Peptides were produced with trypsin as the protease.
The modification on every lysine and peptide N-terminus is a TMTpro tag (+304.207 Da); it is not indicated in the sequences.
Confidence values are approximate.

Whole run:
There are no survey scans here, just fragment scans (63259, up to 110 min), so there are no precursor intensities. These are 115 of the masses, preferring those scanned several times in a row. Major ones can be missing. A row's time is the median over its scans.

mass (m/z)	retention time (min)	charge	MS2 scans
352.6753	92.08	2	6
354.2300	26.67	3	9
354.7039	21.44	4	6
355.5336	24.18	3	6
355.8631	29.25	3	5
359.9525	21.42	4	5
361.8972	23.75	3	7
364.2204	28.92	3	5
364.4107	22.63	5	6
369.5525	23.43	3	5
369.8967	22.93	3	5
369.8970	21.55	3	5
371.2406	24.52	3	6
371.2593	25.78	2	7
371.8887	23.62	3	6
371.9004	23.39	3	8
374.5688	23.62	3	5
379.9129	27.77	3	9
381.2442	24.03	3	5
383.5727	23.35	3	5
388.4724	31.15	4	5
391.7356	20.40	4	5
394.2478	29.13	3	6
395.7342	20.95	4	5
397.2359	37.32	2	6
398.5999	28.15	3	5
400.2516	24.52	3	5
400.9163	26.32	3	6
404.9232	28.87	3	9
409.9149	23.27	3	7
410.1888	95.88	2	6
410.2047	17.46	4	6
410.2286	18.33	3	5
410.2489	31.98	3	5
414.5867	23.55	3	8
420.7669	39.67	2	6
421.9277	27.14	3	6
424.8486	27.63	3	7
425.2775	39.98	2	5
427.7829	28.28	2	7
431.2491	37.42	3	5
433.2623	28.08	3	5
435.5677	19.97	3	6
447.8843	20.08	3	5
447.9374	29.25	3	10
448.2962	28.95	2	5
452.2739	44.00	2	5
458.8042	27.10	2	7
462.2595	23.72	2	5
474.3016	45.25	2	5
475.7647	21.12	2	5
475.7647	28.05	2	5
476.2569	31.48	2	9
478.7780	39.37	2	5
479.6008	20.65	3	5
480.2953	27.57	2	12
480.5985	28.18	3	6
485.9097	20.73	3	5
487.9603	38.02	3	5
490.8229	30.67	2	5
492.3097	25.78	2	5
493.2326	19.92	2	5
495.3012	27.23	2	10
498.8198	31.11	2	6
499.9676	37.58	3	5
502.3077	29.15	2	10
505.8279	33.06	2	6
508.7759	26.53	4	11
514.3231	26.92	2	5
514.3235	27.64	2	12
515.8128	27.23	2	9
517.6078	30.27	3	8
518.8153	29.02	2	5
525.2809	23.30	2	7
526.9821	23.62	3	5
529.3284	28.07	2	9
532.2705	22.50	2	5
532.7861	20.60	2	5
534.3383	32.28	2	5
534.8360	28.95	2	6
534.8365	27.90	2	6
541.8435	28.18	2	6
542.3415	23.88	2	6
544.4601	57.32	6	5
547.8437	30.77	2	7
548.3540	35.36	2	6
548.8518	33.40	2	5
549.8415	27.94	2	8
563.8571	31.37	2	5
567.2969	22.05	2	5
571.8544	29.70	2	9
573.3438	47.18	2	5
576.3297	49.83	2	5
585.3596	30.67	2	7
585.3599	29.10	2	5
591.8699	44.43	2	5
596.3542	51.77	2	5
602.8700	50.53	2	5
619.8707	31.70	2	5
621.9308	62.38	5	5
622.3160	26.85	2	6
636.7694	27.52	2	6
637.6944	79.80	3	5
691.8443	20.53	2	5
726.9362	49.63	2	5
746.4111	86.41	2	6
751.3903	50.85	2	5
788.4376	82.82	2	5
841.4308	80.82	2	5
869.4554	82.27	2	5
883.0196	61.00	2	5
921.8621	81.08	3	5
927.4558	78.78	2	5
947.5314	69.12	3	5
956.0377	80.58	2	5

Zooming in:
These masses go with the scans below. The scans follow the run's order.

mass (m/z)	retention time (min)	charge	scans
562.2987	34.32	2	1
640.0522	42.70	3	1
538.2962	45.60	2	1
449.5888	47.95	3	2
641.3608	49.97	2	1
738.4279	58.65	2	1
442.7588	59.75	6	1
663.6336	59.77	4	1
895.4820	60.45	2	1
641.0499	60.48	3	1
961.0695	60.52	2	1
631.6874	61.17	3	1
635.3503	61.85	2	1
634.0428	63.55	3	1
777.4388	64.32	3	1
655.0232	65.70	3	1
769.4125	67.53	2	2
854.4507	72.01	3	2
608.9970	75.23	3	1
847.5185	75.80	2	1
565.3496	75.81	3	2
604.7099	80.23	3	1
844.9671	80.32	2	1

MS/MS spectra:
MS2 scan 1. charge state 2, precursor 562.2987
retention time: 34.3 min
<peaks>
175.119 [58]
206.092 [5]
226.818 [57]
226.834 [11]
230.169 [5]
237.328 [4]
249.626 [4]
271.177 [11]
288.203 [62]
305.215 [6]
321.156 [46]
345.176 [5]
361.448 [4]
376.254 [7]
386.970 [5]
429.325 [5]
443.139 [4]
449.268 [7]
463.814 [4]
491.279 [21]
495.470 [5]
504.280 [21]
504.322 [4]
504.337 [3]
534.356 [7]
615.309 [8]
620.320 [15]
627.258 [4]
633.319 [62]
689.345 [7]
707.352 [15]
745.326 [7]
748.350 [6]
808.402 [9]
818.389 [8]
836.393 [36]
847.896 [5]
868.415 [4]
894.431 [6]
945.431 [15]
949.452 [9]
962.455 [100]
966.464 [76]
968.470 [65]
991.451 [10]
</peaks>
First choice: ADESELR
Posterior probability: 99%
Fragment assignments: 633.319 [y5] | 288.203 [y2] | 175.119 [y1] | 836.393 [b5] | 491.279 [b2] | 504.280 [y4] | 707.352 [b4] | 620.320 [b3] | 271.177 [y2-NH3] | 808.402 [a5] | 818.389 [b5-H2O] | 615.309 [y5-H2O] | 689.345 [b4-H2O] | 376.254 [b1] | 305.215 [cleaved tag] | 748.350 [y6]

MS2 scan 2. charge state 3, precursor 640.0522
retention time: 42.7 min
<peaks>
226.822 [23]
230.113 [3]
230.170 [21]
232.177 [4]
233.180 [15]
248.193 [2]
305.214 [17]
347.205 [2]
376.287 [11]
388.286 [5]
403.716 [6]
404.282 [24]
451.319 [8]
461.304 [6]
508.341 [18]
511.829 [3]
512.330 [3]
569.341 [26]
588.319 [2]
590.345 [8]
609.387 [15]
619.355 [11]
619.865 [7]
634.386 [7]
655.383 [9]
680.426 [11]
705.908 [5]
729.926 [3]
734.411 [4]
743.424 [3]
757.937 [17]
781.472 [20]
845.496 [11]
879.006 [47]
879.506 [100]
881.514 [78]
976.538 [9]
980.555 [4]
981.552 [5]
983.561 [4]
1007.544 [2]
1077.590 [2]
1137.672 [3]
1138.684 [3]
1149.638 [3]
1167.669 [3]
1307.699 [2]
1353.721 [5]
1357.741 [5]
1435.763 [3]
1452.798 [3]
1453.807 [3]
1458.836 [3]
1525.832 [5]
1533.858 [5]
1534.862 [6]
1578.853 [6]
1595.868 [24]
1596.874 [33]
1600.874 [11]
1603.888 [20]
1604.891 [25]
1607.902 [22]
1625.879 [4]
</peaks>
First choice: VGEKDTATGK
Posterior probability: 99%
Fragment assignments: 569.341 [b5^2] | 404.282 [b1] | 781.472 [y5] | 508.341 [y2] | 305.214 [cleaved tag] | 757.937 [y9^2] | 609.387 [y3] | 680.426 [y4] | 376.287 [a1] | 655.383 [b7^2] | 451.319 [y1] | 590.345 [b3] | 619.865 [b6^2] | 461.304 [b2] | 705.908 [b8^2] | 734.411 [b9^2] | 1138.684 [b5 13C] | 512.330 [b4^2 13C] | 1137.672 [b5] | 230.113 [internal ATG] | 511.829 [b4^2]

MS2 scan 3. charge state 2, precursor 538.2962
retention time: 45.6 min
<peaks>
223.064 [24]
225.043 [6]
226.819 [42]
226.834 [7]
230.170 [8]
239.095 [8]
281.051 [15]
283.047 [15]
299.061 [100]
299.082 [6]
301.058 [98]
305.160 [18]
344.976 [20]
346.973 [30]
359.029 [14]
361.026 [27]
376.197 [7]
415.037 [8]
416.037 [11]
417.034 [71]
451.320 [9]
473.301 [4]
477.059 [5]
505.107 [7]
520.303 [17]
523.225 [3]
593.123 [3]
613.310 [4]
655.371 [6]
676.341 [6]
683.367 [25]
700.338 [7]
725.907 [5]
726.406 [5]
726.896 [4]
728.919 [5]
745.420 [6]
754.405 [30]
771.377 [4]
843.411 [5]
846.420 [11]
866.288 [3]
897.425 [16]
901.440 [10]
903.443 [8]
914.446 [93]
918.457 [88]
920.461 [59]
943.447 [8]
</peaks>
First choice: ASGYAFR
Posterior probability: 90%
Fragment assignments: 754.405 [b5] | 683.367 [b4] | 305.160 [y2-NH3] | 520.303 [b3] | 376.197 [y3-NH3] | 700.338 [y6] | 655.371 [a4] | 726.406 [a5] | 613.310 [y5]

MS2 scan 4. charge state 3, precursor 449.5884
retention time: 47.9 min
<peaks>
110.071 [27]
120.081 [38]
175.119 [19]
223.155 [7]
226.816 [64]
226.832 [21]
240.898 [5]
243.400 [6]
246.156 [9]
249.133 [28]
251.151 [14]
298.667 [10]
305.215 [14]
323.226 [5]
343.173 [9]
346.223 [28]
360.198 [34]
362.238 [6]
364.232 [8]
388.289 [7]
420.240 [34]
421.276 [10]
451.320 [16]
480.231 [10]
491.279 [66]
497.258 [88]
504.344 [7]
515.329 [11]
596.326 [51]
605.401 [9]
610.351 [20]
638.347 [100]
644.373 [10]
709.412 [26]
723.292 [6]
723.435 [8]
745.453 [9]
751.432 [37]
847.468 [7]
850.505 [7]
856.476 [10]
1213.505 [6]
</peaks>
First choice: DAFLVHNAR
Posterior probability: 99%
Fragment assignments: 638.347 [b3] | 497.258 [y4] | 491.279 [b2] | 596.326 [y5] | 120.081 [imm. F] | 751.432 [b4] | 420.240 [b1] | 360.198 [y3] | 249.133 [y4^2] | 110.071 [imm. H] | 709.412 [y6] | 610.351 [a3] | 175.119 [y1] | 305.215 [cleaved tag] | 856.476 [y7] | 480.231 [y4-NH3] | 298.667 [y5^2] | 343.173 [y3-NH3] | 246.156 [y2] | 723.435 [a4] | 850.505 [b5]

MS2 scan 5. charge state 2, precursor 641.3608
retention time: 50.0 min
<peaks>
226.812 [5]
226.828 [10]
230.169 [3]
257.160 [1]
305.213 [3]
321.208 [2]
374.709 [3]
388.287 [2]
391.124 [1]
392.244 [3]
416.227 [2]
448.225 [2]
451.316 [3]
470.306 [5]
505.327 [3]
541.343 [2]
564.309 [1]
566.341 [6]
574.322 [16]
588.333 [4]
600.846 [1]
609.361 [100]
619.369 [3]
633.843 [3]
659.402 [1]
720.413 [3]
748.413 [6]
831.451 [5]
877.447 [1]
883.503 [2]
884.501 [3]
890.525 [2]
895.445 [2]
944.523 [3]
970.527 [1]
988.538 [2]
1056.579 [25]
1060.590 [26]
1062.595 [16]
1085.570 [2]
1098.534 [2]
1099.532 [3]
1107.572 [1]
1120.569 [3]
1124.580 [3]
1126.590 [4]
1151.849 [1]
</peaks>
First choice: SINEM(ox)LVR
Posterior probability: 90%
Fragment assignments: 609.361 [parent-CH4SO^2] | 748.413 [b4] | 470.306 [y4-CH4SO] | 831.451 [b5-CH4SO] | 619.369 [b3] | 392.244 [b1] | 720.413 [a4] | 505.327 [b2] | 305.213 [cleaved tag] | 895.445 [b5] | 257.160 [y2-NH3]

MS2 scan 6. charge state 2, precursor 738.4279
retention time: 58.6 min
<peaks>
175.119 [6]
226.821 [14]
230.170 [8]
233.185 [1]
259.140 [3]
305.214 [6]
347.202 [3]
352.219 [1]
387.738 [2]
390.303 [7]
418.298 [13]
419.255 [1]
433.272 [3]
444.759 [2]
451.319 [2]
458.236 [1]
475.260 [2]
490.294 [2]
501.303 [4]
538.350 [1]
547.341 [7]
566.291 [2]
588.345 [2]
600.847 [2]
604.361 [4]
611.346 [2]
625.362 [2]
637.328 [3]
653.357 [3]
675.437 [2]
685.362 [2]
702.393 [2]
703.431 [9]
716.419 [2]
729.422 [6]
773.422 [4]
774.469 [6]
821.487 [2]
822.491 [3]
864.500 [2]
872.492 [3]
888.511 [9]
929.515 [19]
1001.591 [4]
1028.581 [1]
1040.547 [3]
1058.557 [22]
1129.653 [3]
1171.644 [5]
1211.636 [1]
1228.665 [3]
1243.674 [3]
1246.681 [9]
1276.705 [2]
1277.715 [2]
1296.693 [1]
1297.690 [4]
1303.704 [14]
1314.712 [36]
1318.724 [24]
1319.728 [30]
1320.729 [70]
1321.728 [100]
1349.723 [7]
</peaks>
First choice: IEGVANLQATR
Posterior probability: 99%
Fragment assignments: 1058.557 [y10] | 929.515 [y9] | 418.298 [b1] | 888.511 [b6] | 703.431 [b4] | 390.303 [a1] | 547.341 [b2] | 774.469 [b5] | 305.214 [cleaved tag] | 729.422 [parent-H2O^2] | 175.119 [y1] | 773.422 [y7] | 1001.591 [b7] | 604.361 [b3] | 1129.653 [b8] | 259.140 [y2-NH3] | 1040.547 [y10-H2O] | 872.492 [y8] | 347.202 [y3] | 675.437 [a4] | 475.260 [y4] | 685.362 [y6-NH3] | 702.393 [y6] | 588.345 [y5] | 458.236 [y4-NH3]

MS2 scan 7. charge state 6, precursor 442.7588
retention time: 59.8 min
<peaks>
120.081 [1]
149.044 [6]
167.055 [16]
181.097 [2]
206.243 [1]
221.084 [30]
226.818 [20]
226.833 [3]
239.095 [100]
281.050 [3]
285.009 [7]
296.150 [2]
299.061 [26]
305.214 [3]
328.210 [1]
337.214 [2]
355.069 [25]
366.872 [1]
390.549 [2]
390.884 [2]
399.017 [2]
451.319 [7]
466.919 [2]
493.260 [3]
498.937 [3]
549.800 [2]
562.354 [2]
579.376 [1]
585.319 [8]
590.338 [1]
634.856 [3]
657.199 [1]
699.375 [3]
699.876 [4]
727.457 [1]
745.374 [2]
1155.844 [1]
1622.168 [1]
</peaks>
First choice: TGNRHDLAVEPPAPTVLQK
Posterior probability: 90%
Fragment assignments: 585.319 [b8^2] | 451.319 [y1] | 699.876 [b10^2 13C] | 493.260 [b6^2] | 699.375 [b10^2] | 634.856 [b9^2] | 305.214 [cleaved tag] | 498.937 [b11^3] | 562.354 [y2-NH3] | 549.800 [b7^2] | 390.884 [b8^3 13C] | 390.549 [b8^3] | 366.872 [b7^3] | 579.376 [y2]

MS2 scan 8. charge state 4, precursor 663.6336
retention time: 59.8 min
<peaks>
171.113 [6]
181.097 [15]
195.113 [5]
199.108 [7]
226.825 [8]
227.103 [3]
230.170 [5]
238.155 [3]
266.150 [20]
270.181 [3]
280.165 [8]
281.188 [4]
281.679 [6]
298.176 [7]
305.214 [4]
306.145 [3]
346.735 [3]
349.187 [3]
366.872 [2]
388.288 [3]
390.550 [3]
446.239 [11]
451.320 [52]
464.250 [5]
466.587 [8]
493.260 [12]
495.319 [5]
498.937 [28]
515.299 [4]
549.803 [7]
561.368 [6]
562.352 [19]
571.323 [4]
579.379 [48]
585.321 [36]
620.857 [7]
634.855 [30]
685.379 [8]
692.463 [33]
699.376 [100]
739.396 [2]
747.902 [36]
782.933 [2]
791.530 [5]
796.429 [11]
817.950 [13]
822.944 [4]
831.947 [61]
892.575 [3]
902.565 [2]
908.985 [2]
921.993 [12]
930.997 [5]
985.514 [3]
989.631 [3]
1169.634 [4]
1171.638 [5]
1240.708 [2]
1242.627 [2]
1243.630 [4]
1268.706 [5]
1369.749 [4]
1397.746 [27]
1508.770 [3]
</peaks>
Same neutral mass as scan 7, in a different charge state and at about the same time. Shared peaks include that scan's b7^3, b8^2, b8^3, b9^2, b10^2, b11^3, y1 and y2.
First choice: TGNRHDLAVEPPAPTVLQK
Posterior probability: 99%
Fragment assignments: 699.376 [b10^2] | 831.947 [b13^2] | 451.320 [y1] | 579.379 [y2] | 585.321 [b8^2] | 747.902 [b11^2] | 692.463 [y3] | 634.855 [b9^2] | 498.937 [b11^3] | 1397.746 [b10] | 266.150 [internal PPA] | 562.352 [y2-NH3] | 181.097 [internal PT-H2O] | 493.260 [b6^2] | 921.993 [b15-H2O^2] | 796.429 [b12^2] | 466.587 [b10^3] | 280.165 [internal PTV-H2O] | 549.803 [b7^2] | 199.108 [internal PT] | 298.176 [internal PTV] | 561.368 [y2-H2O] | 281.679 [y2-NH3^2] | 171.113 [internal AV] | 791.530 [y4] | 464.250 [internal PPAPT] | 1268.706 [b9] | 930.997 [b15^2] | 495.319 [y6^2] | 195.113 [internal PP] | 1369.749 [a10] | 1169.634 [b8] | 822.944 [b13-H2O^2] | 305.214 [cleaved tag] | 985.514 [b6] | 227.103 [internal EP] | 346.735 [y3^2] | 989.631 [y6] | 892.575 [y5] | 390.550 [b8^3] | 366.872 [b7^3] | 1240.708 [a9] | 739.396 [b11-NH3^2]

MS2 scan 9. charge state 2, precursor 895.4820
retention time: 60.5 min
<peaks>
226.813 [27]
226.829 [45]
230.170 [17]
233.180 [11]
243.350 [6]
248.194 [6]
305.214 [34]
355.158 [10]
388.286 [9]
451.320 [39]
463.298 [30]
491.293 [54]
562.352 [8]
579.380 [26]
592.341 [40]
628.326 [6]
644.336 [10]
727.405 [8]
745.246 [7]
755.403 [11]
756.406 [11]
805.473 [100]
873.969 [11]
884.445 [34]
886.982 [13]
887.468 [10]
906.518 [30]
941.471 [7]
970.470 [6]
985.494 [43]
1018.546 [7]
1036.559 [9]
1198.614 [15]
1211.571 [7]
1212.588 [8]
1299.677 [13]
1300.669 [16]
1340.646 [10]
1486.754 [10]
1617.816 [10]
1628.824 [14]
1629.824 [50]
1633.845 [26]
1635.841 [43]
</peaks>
First choice: WTYETPEQK
Posterior probability: 99%
Fragment assignments: 805.473 [y4] | 491.293 [b1] | 985.494 [b5] | 592.341 [b2] | 451.320 [y1] | 884.445 [b4] | 305.214 [cleaved tag] | 463.298 [a1] | 906.518 [y5] | 579.380 [y2] | 1299.677 [y8] | 755.403 [b3] | 355.158 [internal PEQ] | 727.405 [a3] | 562.352 [y2-NH3]

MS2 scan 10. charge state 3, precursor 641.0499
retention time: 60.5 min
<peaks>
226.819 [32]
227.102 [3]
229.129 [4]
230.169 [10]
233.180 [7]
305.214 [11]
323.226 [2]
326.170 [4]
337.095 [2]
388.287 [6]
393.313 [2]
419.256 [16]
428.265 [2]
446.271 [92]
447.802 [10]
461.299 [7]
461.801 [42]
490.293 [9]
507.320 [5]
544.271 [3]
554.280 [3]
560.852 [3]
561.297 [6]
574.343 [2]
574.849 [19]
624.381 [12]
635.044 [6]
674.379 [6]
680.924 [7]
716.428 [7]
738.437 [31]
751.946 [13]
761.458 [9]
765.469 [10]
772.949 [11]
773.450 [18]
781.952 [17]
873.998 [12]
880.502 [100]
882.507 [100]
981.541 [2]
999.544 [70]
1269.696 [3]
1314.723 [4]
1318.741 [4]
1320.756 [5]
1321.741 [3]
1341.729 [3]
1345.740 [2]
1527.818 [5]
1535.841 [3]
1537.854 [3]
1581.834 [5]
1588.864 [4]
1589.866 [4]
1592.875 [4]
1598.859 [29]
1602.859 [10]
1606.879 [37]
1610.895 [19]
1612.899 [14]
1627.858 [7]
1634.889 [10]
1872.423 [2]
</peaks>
First choice: NAKPEVLDSIAR
Posterior probability: 99%
Fragment assignments: 446.271 [y4] | 999.544 [y9] | 461.801 [b3^2] | 738.437 [b8^2] | 574.849 [b5^2] | 773.450 [y7] | 781.952 [b9^2] | 419.256 [b1] | 751.946 [y11^2] | 624.381 [b6^2] | 305.214 [cleaved tag] | 772.949 [b9-H2O^2] | 490.293 [b2] | 680.924 [b7^2] | 716.428 [y10^2] | 635.044 [parent-H2O^3] | 674.379 [y6] | 561.297 [y5] | 229.129 [y2-NH3] | 326.170 [internal PEV] | 554.280 [internal PEVLD] | 544.271 [y5-NH3] | 227.102 [internal PE] | 981.541 [y9-H2O] | 428.265 [y4-H2O]

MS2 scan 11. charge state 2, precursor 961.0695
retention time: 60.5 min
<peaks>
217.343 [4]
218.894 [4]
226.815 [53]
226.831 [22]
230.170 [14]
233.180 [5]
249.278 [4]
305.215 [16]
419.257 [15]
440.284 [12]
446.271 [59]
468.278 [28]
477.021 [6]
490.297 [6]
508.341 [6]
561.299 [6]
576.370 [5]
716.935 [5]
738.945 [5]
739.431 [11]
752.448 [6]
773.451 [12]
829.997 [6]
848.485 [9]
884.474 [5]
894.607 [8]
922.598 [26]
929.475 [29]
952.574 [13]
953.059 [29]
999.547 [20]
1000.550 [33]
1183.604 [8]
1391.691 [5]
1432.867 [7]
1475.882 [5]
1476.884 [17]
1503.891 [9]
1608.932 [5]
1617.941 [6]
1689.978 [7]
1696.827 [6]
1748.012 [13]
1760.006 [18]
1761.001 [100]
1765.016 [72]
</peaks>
Same neutral mass as scan 10, in a different charge state and at about the same time. Recurring here: scan 10's b1, b2, y4, y5, y7 and y9.
First choice: NAKPEVLDSIAR
Posterior probability: 99%
Fragment assignments: 446.271 [y4] | 922.598 [b3] | 999.547 [y9] | 305.215 [cleaved tag] | 419.257 [b1] | 773.451 [y7] | 894.607 [a3] | 561.299 [y5] | 490.297 [b2] | 1475.882 [b8]

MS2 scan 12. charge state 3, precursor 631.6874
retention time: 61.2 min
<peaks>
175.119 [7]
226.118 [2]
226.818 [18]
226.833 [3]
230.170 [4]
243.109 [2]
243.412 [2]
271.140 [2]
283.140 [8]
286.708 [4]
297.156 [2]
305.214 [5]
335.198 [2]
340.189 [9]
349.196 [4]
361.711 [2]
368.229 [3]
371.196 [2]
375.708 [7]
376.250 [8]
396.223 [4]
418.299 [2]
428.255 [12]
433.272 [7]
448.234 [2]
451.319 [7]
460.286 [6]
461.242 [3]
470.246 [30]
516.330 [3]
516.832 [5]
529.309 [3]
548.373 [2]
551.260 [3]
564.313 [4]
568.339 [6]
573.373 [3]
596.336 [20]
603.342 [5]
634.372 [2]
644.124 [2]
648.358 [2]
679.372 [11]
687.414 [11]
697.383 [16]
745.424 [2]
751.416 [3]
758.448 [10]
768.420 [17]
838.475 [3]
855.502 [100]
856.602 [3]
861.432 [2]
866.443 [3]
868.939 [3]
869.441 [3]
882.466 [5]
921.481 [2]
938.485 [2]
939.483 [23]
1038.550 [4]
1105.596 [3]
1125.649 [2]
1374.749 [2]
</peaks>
First choice: AGYTANGVPANISVVR
Posterior probability: 99%
Fragment assignments: 855.502 [y8] | 939.483 [b7] | 596.336 [b3] | 768.420 [b5] | 697.383 [b4] | 428.255 [y8^2] | 687.414 [y6] | 679.372 [b4-H2O] | 758.448 [y7] | 376.250 [b1] | 283.140 [internal PAN] | 175.119 [y1] | 433.272 [b2] | 460.286 [y4] | 568.339 [a3] | 305.214 [cleaved tag] | 882.466 [b6] | 396.223 [internal PANI] | 1038.550 [b8] | 838.475 [y8-NH3] | 573.373 [y5] | 921.481 [b7-H2O] | 271.140 [internal NGV] | 243.109 [internal ANG]

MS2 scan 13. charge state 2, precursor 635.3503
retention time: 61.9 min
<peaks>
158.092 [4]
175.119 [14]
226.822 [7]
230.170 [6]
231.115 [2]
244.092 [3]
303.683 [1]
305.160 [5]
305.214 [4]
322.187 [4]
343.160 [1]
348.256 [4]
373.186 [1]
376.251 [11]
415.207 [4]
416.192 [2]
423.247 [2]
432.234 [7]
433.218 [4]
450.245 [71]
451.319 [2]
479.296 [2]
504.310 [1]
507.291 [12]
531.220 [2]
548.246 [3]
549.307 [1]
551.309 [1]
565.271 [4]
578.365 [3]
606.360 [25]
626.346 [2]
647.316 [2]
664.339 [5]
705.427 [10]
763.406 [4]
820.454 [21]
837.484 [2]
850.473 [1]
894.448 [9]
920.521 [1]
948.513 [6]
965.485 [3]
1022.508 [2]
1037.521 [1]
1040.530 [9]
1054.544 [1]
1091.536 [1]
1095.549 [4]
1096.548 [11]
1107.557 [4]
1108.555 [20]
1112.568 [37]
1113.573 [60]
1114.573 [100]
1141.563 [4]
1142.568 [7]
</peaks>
First choice: AMVVDQFR
Posterior probability: 99%
Fragment assignments: 450.245 [y3] | 606.360 [b3] | 820.454 [b5] | 175.119 [y1] | 507.291 [b2] | 376.251 [b1] | 705.427 [b4] | 894.448 [y7] | 432.234 [y3-H2O] | 948.513 [b6] | 305.160 [y2-NH3] | 664.339 [y5] | 158.092 [y1-NH3] | 565.271 [y4] | 322.187 [y2] | 433.218 [y3-NH3] | 348.256 [a1] | 763.406 [y6] | 305.214 [cleaved tag] | 548.246 [y4-NH3] | 578.365 [a3] | 244.092 [internal DQ] | 647.316 [y5-NH3] | 626.346 [parent-H2O^2] | 479.296 [a2] | 231.115 [internal MV] | 343.160 [internal VDQ] | 920.521 [a6]

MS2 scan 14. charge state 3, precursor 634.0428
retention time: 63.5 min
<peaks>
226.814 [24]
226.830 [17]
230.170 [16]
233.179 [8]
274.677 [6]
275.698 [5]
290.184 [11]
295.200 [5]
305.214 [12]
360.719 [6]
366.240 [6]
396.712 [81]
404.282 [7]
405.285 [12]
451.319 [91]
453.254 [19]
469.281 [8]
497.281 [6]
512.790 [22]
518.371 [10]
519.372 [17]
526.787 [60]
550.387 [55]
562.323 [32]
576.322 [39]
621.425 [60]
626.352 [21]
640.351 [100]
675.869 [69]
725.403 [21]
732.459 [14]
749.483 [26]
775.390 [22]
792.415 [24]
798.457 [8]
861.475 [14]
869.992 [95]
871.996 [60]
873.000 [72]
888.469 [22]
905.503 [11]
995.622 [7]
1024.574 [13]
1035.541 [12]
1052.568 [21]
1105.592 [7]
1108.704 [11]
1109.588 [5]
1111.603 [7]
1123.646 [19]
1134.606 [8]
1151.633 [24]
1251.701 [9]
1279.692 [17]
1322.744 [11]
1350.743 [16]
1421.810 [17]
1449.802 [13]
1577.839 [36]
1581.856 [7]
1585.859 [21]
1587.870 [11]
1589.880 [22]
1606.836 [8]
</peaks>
First choice: SREDLFVQAVK
Posterior probability: 99%
Fragment assignments: 640.351 [b8^2] | 451.319 [y1] | 396.712 [b4^2] | 675.869 [b9^2] | 621.425 [y3] | 526.787 [b6^2] | 550.387 [y2] | 576.322 [b7^2] | 749.483 [y4] | 792.415 [b4] | 1151.633 [b7] | 775.390 [b4-NH3] | 888.469 [b5-NH3] | 1052.568 [b6] | 725.403 [b10^2] | 1123.646 [a7] | 453.254 [b5^2] | 1421.810 [a10] | 1279.692 [b8] | 1350.743 [b9] | 732.459 [y4-NH3] | 1024.574 [a6] | 1449.802 [b10] | 1035.541 [b6-NH3] | 305.214 [cleaved tag] | 1322.744 [a9] | 905.503 [b5] | 1108.704 [y7] | 1251.701 [a8] | 1134.606 [b7-NH3] | 995.622 [y6] | 274.677 [b2^2] | 275.698 [y2^2]

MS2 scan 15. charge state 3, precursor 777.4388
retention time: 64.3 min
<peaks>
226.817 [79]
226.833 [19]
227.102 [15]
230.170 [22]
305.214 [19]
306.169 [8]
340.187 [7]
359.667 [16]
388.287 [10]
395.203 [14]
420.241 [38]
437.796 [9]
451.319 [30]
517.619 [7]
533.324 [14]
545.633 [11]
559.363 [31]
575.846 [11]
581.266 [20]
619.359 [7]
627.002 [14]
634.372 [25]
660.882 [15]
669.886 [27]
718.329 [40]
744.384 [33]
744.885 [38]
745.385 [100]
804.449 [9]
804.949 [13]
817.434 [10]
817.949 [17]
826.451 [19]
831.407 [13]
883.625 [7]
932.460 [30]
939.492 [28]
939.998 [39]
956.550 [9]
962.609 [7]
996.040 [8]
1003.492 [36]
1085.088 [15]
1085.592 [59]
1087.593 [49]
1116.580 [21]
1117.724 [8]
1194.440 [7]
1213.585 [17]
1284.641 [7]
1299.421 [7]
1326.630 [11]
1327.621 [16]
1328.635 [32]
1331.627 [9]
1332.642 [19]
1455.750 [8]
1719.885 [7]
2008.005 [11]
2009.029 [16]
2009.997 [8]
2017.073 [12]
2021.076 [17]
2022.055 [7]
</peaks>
First choice: DLTFTSEDAYKK
Posterior probability: 90%
Fragment assignments: 420.241 [b1] | 559.363 [y4^2] | 451.319 [y1] | 634.372 [b3] | 305.214 [cleaved tag] | 1213.585 [b8] | 533.324 [b2] | 1117.724 [y4] | 883.625 [y2]

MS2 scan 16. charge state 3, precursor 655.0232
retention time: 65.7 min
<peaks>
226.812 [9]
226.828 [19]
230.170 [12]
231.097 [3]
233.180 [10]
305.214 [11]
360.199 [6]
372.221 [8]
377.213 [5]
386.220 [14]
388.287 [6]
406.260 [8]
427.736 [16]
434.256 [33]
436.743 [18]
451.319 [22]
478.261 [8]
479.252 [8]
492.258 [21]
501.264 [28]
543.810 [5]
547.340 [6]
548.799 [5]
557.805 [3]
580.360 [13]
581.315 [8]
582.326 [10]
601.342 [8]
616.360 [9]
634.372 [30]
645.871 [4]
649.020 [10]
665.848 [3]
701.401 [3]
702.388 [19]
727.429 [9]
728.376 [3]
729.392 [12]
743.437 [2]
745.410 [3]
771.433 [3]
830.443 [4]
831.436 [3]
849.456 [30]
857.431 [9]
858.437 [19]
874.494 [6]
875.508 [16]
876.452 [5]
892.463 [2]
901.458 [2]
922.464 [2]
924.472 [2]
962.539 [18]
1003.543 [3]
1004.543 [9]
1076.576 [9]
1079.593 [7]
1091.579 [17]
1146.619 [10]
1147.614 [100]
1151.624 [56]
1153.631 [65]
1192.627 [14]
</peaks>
First choice: ELSHTEIFTQIANR
Posterior probability: 99%
Fragment assignments: 434.256 [b1] | 849.456 [y7] | 634.372 [b3] | 501.264 [b6^2] | 492.258 [b6-H2O^2] | 702.388 [y6] | 436.743 [b5^2] | 962.539 [y8] | 1091.579 [y9] | 427.736 [b5-H2O^2] | 386.220 [b4^2] | 1192.627 [y10] | 305.214 [cleaved tag] | 649.020 [parent-H2O^3] | 616.360 [b3-H2O] | 406.260 [a1] | 601.342 [y5] | 547.340 [b2] | 360.199 [y3] | 377.213 [b4-H2O^2] | 548.799 [b7-H2O^2] | 771.433 [b4] | 557.805 [b7^2] | 743.437 [a4]

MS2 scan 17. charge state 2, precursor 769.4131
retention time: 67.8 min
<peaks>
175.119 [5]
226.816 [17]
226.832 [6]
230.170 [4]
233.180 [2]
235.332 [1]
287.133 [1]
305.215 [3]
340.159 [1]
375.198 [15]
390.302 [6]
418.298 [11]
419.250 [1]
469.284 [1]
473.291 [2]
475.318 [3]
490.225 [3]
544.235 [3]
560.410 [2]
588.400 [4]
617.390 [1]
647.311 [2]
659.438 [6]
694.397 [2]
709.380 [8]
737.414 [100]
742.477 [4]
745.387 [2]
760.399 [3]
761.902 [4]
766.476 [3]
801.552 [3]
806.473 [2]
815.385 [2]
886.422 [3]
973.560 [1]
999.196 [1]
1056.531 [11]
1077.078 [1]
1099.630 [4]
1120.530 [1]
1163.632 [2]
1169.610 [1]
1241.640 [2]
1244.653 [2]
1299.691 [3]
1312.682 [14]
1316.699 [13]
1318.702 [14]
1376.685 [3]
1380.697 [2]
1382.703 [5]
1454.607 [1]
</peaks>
First choice: IGLAM(ox)IEDAER
Posterior probability: 99%
Fragment assignments: 737.414 [parent-CH4SO^2] | 375.198 [y3] | 418.298 [b1] | 1056.531 [y10-CH4SO] | 390.302 [a1] | 659.438 [b4] | 175.119 [y1] | 1099.630 [b8-CH4SO] | 588.400 [b3] | 742.477 [b5-CH4SO] | 490.225 [y4] | 305.215 [cleaved tag] | 886.422 [y8-CH4SO] | 475.318 [b2] | 760.399 [parent-H2O^2] | 560.410 [a3] | 815.385 [y7-CH4SO] | 1163.632 [b8] | 806.473 [b5] | 287.133 [y2-NH3] | 1120.530 [y10]

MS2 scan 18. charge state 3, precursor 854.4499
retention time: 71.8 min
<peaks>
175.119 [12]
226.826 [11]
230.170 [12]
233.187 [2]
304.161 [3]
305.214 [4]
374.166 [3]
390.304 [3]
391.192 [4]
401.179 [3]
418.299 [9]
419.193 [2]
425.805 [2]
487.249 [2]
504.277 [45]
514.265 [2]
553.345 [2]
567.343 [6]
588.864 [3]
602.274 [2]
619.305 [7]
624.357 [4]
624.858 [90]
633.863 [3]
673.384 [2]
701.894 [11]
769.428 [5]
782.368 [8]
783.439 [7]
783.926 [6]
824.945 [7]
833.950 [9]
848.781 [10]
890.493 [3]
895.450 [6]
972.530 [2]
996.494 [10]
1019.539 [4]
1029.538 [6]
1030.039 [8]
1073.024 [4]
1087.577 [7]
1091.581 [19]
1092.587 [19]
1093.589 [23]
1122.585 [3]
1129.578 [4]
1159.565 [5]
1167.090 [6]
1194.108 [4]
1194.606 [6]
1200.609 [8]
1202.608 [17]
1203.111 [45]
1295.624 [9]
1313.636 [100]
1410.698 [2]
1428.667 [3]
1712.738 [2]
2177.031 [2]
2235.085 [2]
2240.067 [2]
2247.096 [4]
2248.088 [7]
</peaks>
First choice: LKD(-h2o)GEDPGYTLYDLSER
Posterior probability: 60%
Runners-up: LKDGE(-h2o)DPGYTLYDLSER (confidence 25%)
These differ only in where the modification sits.
Fragment assignments (best match): 1313.636 [y11] | 624.858 [b6^2] | 504.277 [y4] | 175.119 [y1] | 701.894 [b8^2] | 996.494 [y8] | 848.781 [parent-NH3^3] | 418.299 [b1] | 1295.624 [y11-H2O] | 833.950 [b10^2] | 1030.039 [b13^2 13C] | 782.368 [y6] | 619.305 [y5] | 824.945 [b10-H2O^2] | 895.450 [y7] | 1194.606 [b16^2 13C] | 567.343 [b5^2] | 1029.538 [b13^2] | 1159.565 [y9] | 305.214 [cleaved tag] | 391.192 [y3] | 1194.108 [b16^2] | 890.493 [b11^2] | 374.166 [y3-NH3] | 1428.667 [y12] | 304.161 [y2] | 390.304 [a1] | 425.805 [b2^2] | 419.193 [internal PGYT] | 673.384 [b7^2] | 487.249 [y4-NH3] | 602.274 [y5-NH3]

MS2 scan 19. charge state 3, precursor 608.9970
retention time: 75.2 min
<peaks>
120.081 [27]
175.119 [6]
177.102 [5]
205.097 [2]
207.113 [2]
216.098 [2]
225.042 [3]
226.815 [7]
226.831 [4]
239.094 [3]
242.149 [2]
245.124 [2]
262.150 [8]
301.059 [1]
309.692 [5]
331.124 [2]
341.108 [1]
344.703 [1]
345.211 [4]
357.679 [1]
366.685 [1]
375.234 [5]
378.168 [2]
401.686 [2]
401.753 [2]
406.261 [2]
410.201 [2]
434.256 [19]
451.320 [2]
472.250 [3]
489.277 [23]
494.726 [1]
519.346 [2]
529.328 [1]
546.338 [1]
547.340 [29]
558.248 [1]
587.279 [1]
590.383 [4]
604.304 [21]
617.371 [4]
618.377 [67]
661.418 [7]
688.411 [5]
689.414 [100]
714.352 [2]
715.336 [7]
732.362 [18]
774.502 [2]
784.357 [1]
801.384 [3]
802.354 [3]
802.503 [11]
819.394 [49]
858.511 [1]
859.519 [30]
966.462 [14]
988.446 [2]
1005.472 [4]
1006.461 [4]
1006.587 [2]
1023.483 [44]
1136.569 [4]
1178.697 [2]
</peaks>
First choice: ELAALGFSQDNLSR
Posterior probability: 99%
Fragment assignments: 689.414 [b4] | 618.377 [b3] | 819.394 [y7] | 1023.483 [y9] | 859.519 [b6] | 547.340 [b2] | 120.081 [imm. F] | 489.277 [y4] | 604.304 [y5] | 434.256 [b1] | 732.362 [y6] | 966.462 [y8] | 802.503 [b5] | 262.150 [y2] | 661.418 [a4] | 715.336 [y6-NH3] | 175.119 [y1] | 177.102 [internal GF-CO] | 375.234 [y3] | 1006.461 [y9-NH3] | 1005.472 [y9-H2O] | 1136.569 [y10] | 590.383 [a3] | 801.384 [y7-H2O] | 472.250 [y4-NH3] | 216.098 [internal SQ] | 205.097 [internal GF] | 331.124 [internal SQD] | 1006.587 [b7] | 519.346 [a2] | 401.686 [y7-NH3^2] | 774.502 [a5] | 245.124 [y2-NH3] | 714.352 [y6-H2O] | 406.261 [a1] | 242.149 [internal ALG] | 410.201 [y7^2] | 587.279 [y5-NH3] | 366.685 [y6^2] | 357.679 [y6-H2O^2] | 529.328 [b2-H2O]

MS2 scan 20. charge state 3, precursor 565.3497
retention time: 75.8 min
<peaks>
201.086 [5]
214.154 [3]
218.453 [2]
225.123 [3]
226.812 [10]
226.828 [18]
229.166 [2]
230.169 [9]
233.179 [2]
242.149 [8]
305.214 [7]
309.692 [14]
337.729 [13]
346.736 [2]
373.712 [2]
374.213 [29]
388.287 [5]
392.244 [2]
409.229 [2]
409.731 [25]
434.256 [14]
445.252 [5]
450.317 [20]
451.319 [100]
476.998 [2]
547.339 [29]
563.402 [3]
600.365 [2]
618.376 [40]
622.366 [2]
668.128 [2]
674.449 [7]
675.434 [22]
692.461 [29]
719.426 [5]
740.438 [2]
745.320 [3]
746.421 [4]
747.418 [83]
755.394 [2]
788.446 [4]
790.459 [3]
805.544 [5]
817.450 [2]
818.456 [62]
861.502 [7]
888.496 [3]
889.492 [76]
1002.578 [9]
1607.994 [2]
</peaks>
First choice: ELAEAAIQLK
Posterior probability: 99%
Fragment assignments: 451.319 [y1] | 747.418 [b4] | 889.492 [b6] | 818.456 [b5] | 618.376 [b3] | 692.461 [y3] | 547.339 [b2] | 675.434 [y3-NH3] | 434.256 [b1] | 1002.578 [b7] | 242.149 [internal IQ] | 305.214 [cleaved tag] | 674.449 [y3-H2O] | 861.502 [a6] | 719.426 [a4] | 805.544 [y4] | 201.086 [internal AE] | 214.154 [internal IQ-CO] | 790.459 [a5] | 346.736 [y3^2] | 600.365 [b3-H2O]

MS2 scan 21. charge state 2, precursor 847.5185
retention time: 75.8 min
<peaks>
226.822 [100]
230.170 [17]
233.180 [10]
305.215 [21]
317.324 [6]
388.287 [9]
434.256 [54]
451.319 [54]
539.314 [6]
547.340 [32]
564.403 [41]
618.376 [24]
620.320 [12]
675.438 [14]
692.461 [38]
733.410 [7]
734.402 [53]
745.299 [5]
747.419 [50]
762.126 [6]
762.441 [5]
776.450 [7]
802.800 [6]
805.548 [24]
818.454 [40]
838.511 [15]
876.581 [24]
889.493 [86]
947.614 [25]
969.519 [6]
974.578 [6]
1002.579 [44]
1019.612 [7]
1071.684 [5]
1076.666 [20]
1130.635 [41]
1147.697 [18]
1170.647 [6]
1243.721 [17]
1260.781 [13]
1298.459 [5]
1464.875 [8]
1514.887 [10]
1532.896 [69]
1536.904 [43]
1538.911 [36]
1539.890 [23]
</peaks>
The same neutral mass as scan 20, in a different charge state and at about the same time. Shared peaks include that scan's b3, b4, b5, b6, b7, y1, y3 and y4.
First choice: ELAEAAIQLK
Posterior probability: 99%
Fragment assignments: 889.493 [b6] | 434.256 [b1] | 451.319 [y1] | 747.419 [b4] | 1002.579 [b7] | 564.403 [y2] | 1130.635 [b8] | 818.454 [b5] | 692.461 [y3] | 547.340 [b2] | 947.614 [y6] | 876.581 [y5] | 618.376 [b3] | 805.548 [y4] | 305.215 [cleaved tag] | 1076.666 [y7] | 1147.697 [y8] | 1243.721 [b9] | 838.511 [parent-H2O^2] | 675.438 [y3-NH3] | 1260.781 [y9] | 974.578 [a7]

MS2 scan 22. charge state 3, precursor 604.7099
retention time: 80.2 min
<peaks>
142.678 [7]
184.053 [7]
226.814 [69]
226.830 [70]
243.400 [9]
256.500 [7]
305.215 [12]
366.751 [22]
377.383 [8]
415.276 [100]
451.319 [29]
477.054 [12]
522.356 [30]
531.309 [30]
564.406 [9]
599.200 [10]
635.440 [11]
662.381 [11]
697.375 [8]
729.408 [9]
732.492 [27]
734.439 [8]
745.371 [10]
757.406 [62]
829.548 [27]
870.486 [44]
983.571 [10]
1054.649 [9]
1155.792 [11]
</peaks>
First choice: PEPEILPPLAK
Posterior probability: 99%
Fragment assignments: 415.276 [y5^2] | 757.406 [b4] | 870.486 [b5] | 522.356 [y2] | 531.309 [b2] | 451.319 [y1] | 829.548 [y5] | 732.492 [y4] | 366.751 [y4^2] | 305.215 [cleaved tag] | 635.440 [y3] | 983.571 [b6] | 729.408 [a4]

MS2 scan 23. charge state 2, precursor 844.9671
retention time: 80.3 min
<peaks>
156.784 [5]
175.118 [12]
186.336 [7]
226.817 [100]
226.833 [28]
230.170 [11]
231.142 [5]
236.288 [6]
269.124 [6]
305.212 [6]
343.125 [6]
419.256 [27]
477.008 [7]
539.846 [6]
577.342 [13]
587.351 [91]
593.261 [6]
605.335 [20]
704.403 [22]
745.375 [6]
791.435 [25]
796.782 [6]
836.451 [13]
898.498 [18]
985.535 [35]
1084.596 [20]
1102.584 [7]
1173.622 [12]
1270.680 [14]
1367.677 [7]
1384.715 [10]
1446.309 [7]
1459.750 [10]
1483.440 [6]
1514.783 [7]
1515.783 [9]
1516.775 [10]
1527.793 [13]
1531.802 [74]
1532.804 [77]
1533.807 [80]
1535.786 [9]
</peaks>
First choice: NWVSPVDAIVER
Posterior probability: 99%
Fragment assignments: 587.351 [y5] | 985.535 [y9] | 419.256 [b1] | 791.435 [b4] | 704.403 [b3] | 605.335 [b2] | 1084.596 [y10] | 898.498 [y8] | 1270.680 [y11] | 836.451 [parent-NH3^2] | 577.342 [a2] | 1173.622 [b8] | 175.118 [y1] | 1102.584 [b7] | 305.212 [cleaved tag]

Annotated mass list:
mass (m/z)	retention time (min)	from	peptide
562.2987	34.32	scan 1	ADESELR
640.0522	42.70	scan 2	VGEKDTATGK
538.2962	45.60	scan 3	ASGYAFR
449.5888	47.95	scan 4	DAFLVHNAR
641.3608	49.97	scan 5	SINEM(ox)LVR
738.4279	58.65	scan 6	IEGVANLQATR
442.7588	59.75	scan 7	TGNRHDLAVEPPAPTVLQK
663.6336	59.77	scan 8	TGNRHDLAVEPPAPTVLQK
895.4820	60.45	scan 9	WTYETPEQK
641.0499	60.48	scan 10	NAKPEVLDSIAR
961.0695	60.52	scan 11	NAKPEVLDSIAR
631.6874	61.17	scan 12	AGYTANGVPANISVVR
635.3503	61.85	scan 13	AMVVDQFR
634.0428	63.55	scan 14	SREDLFVQAVK
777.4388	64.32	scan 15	DLTFTSEDAYKK
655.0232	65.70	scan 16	ELSHTEIFTQIANR
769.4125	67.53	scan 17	IGLAM(ox)IEDAER
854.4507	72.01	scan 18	LKD(-h2o)GEDPGYTLYDLSER (site uncertain)
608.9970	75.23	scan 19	ELAALGFSQDNLSR
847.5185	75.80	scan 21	ELAEAAIQLK
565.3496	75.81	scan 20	ELAEAAIQLK
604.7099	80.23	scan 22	PEPEILPPLAK
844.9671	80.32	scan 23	NWVSPVDAIVER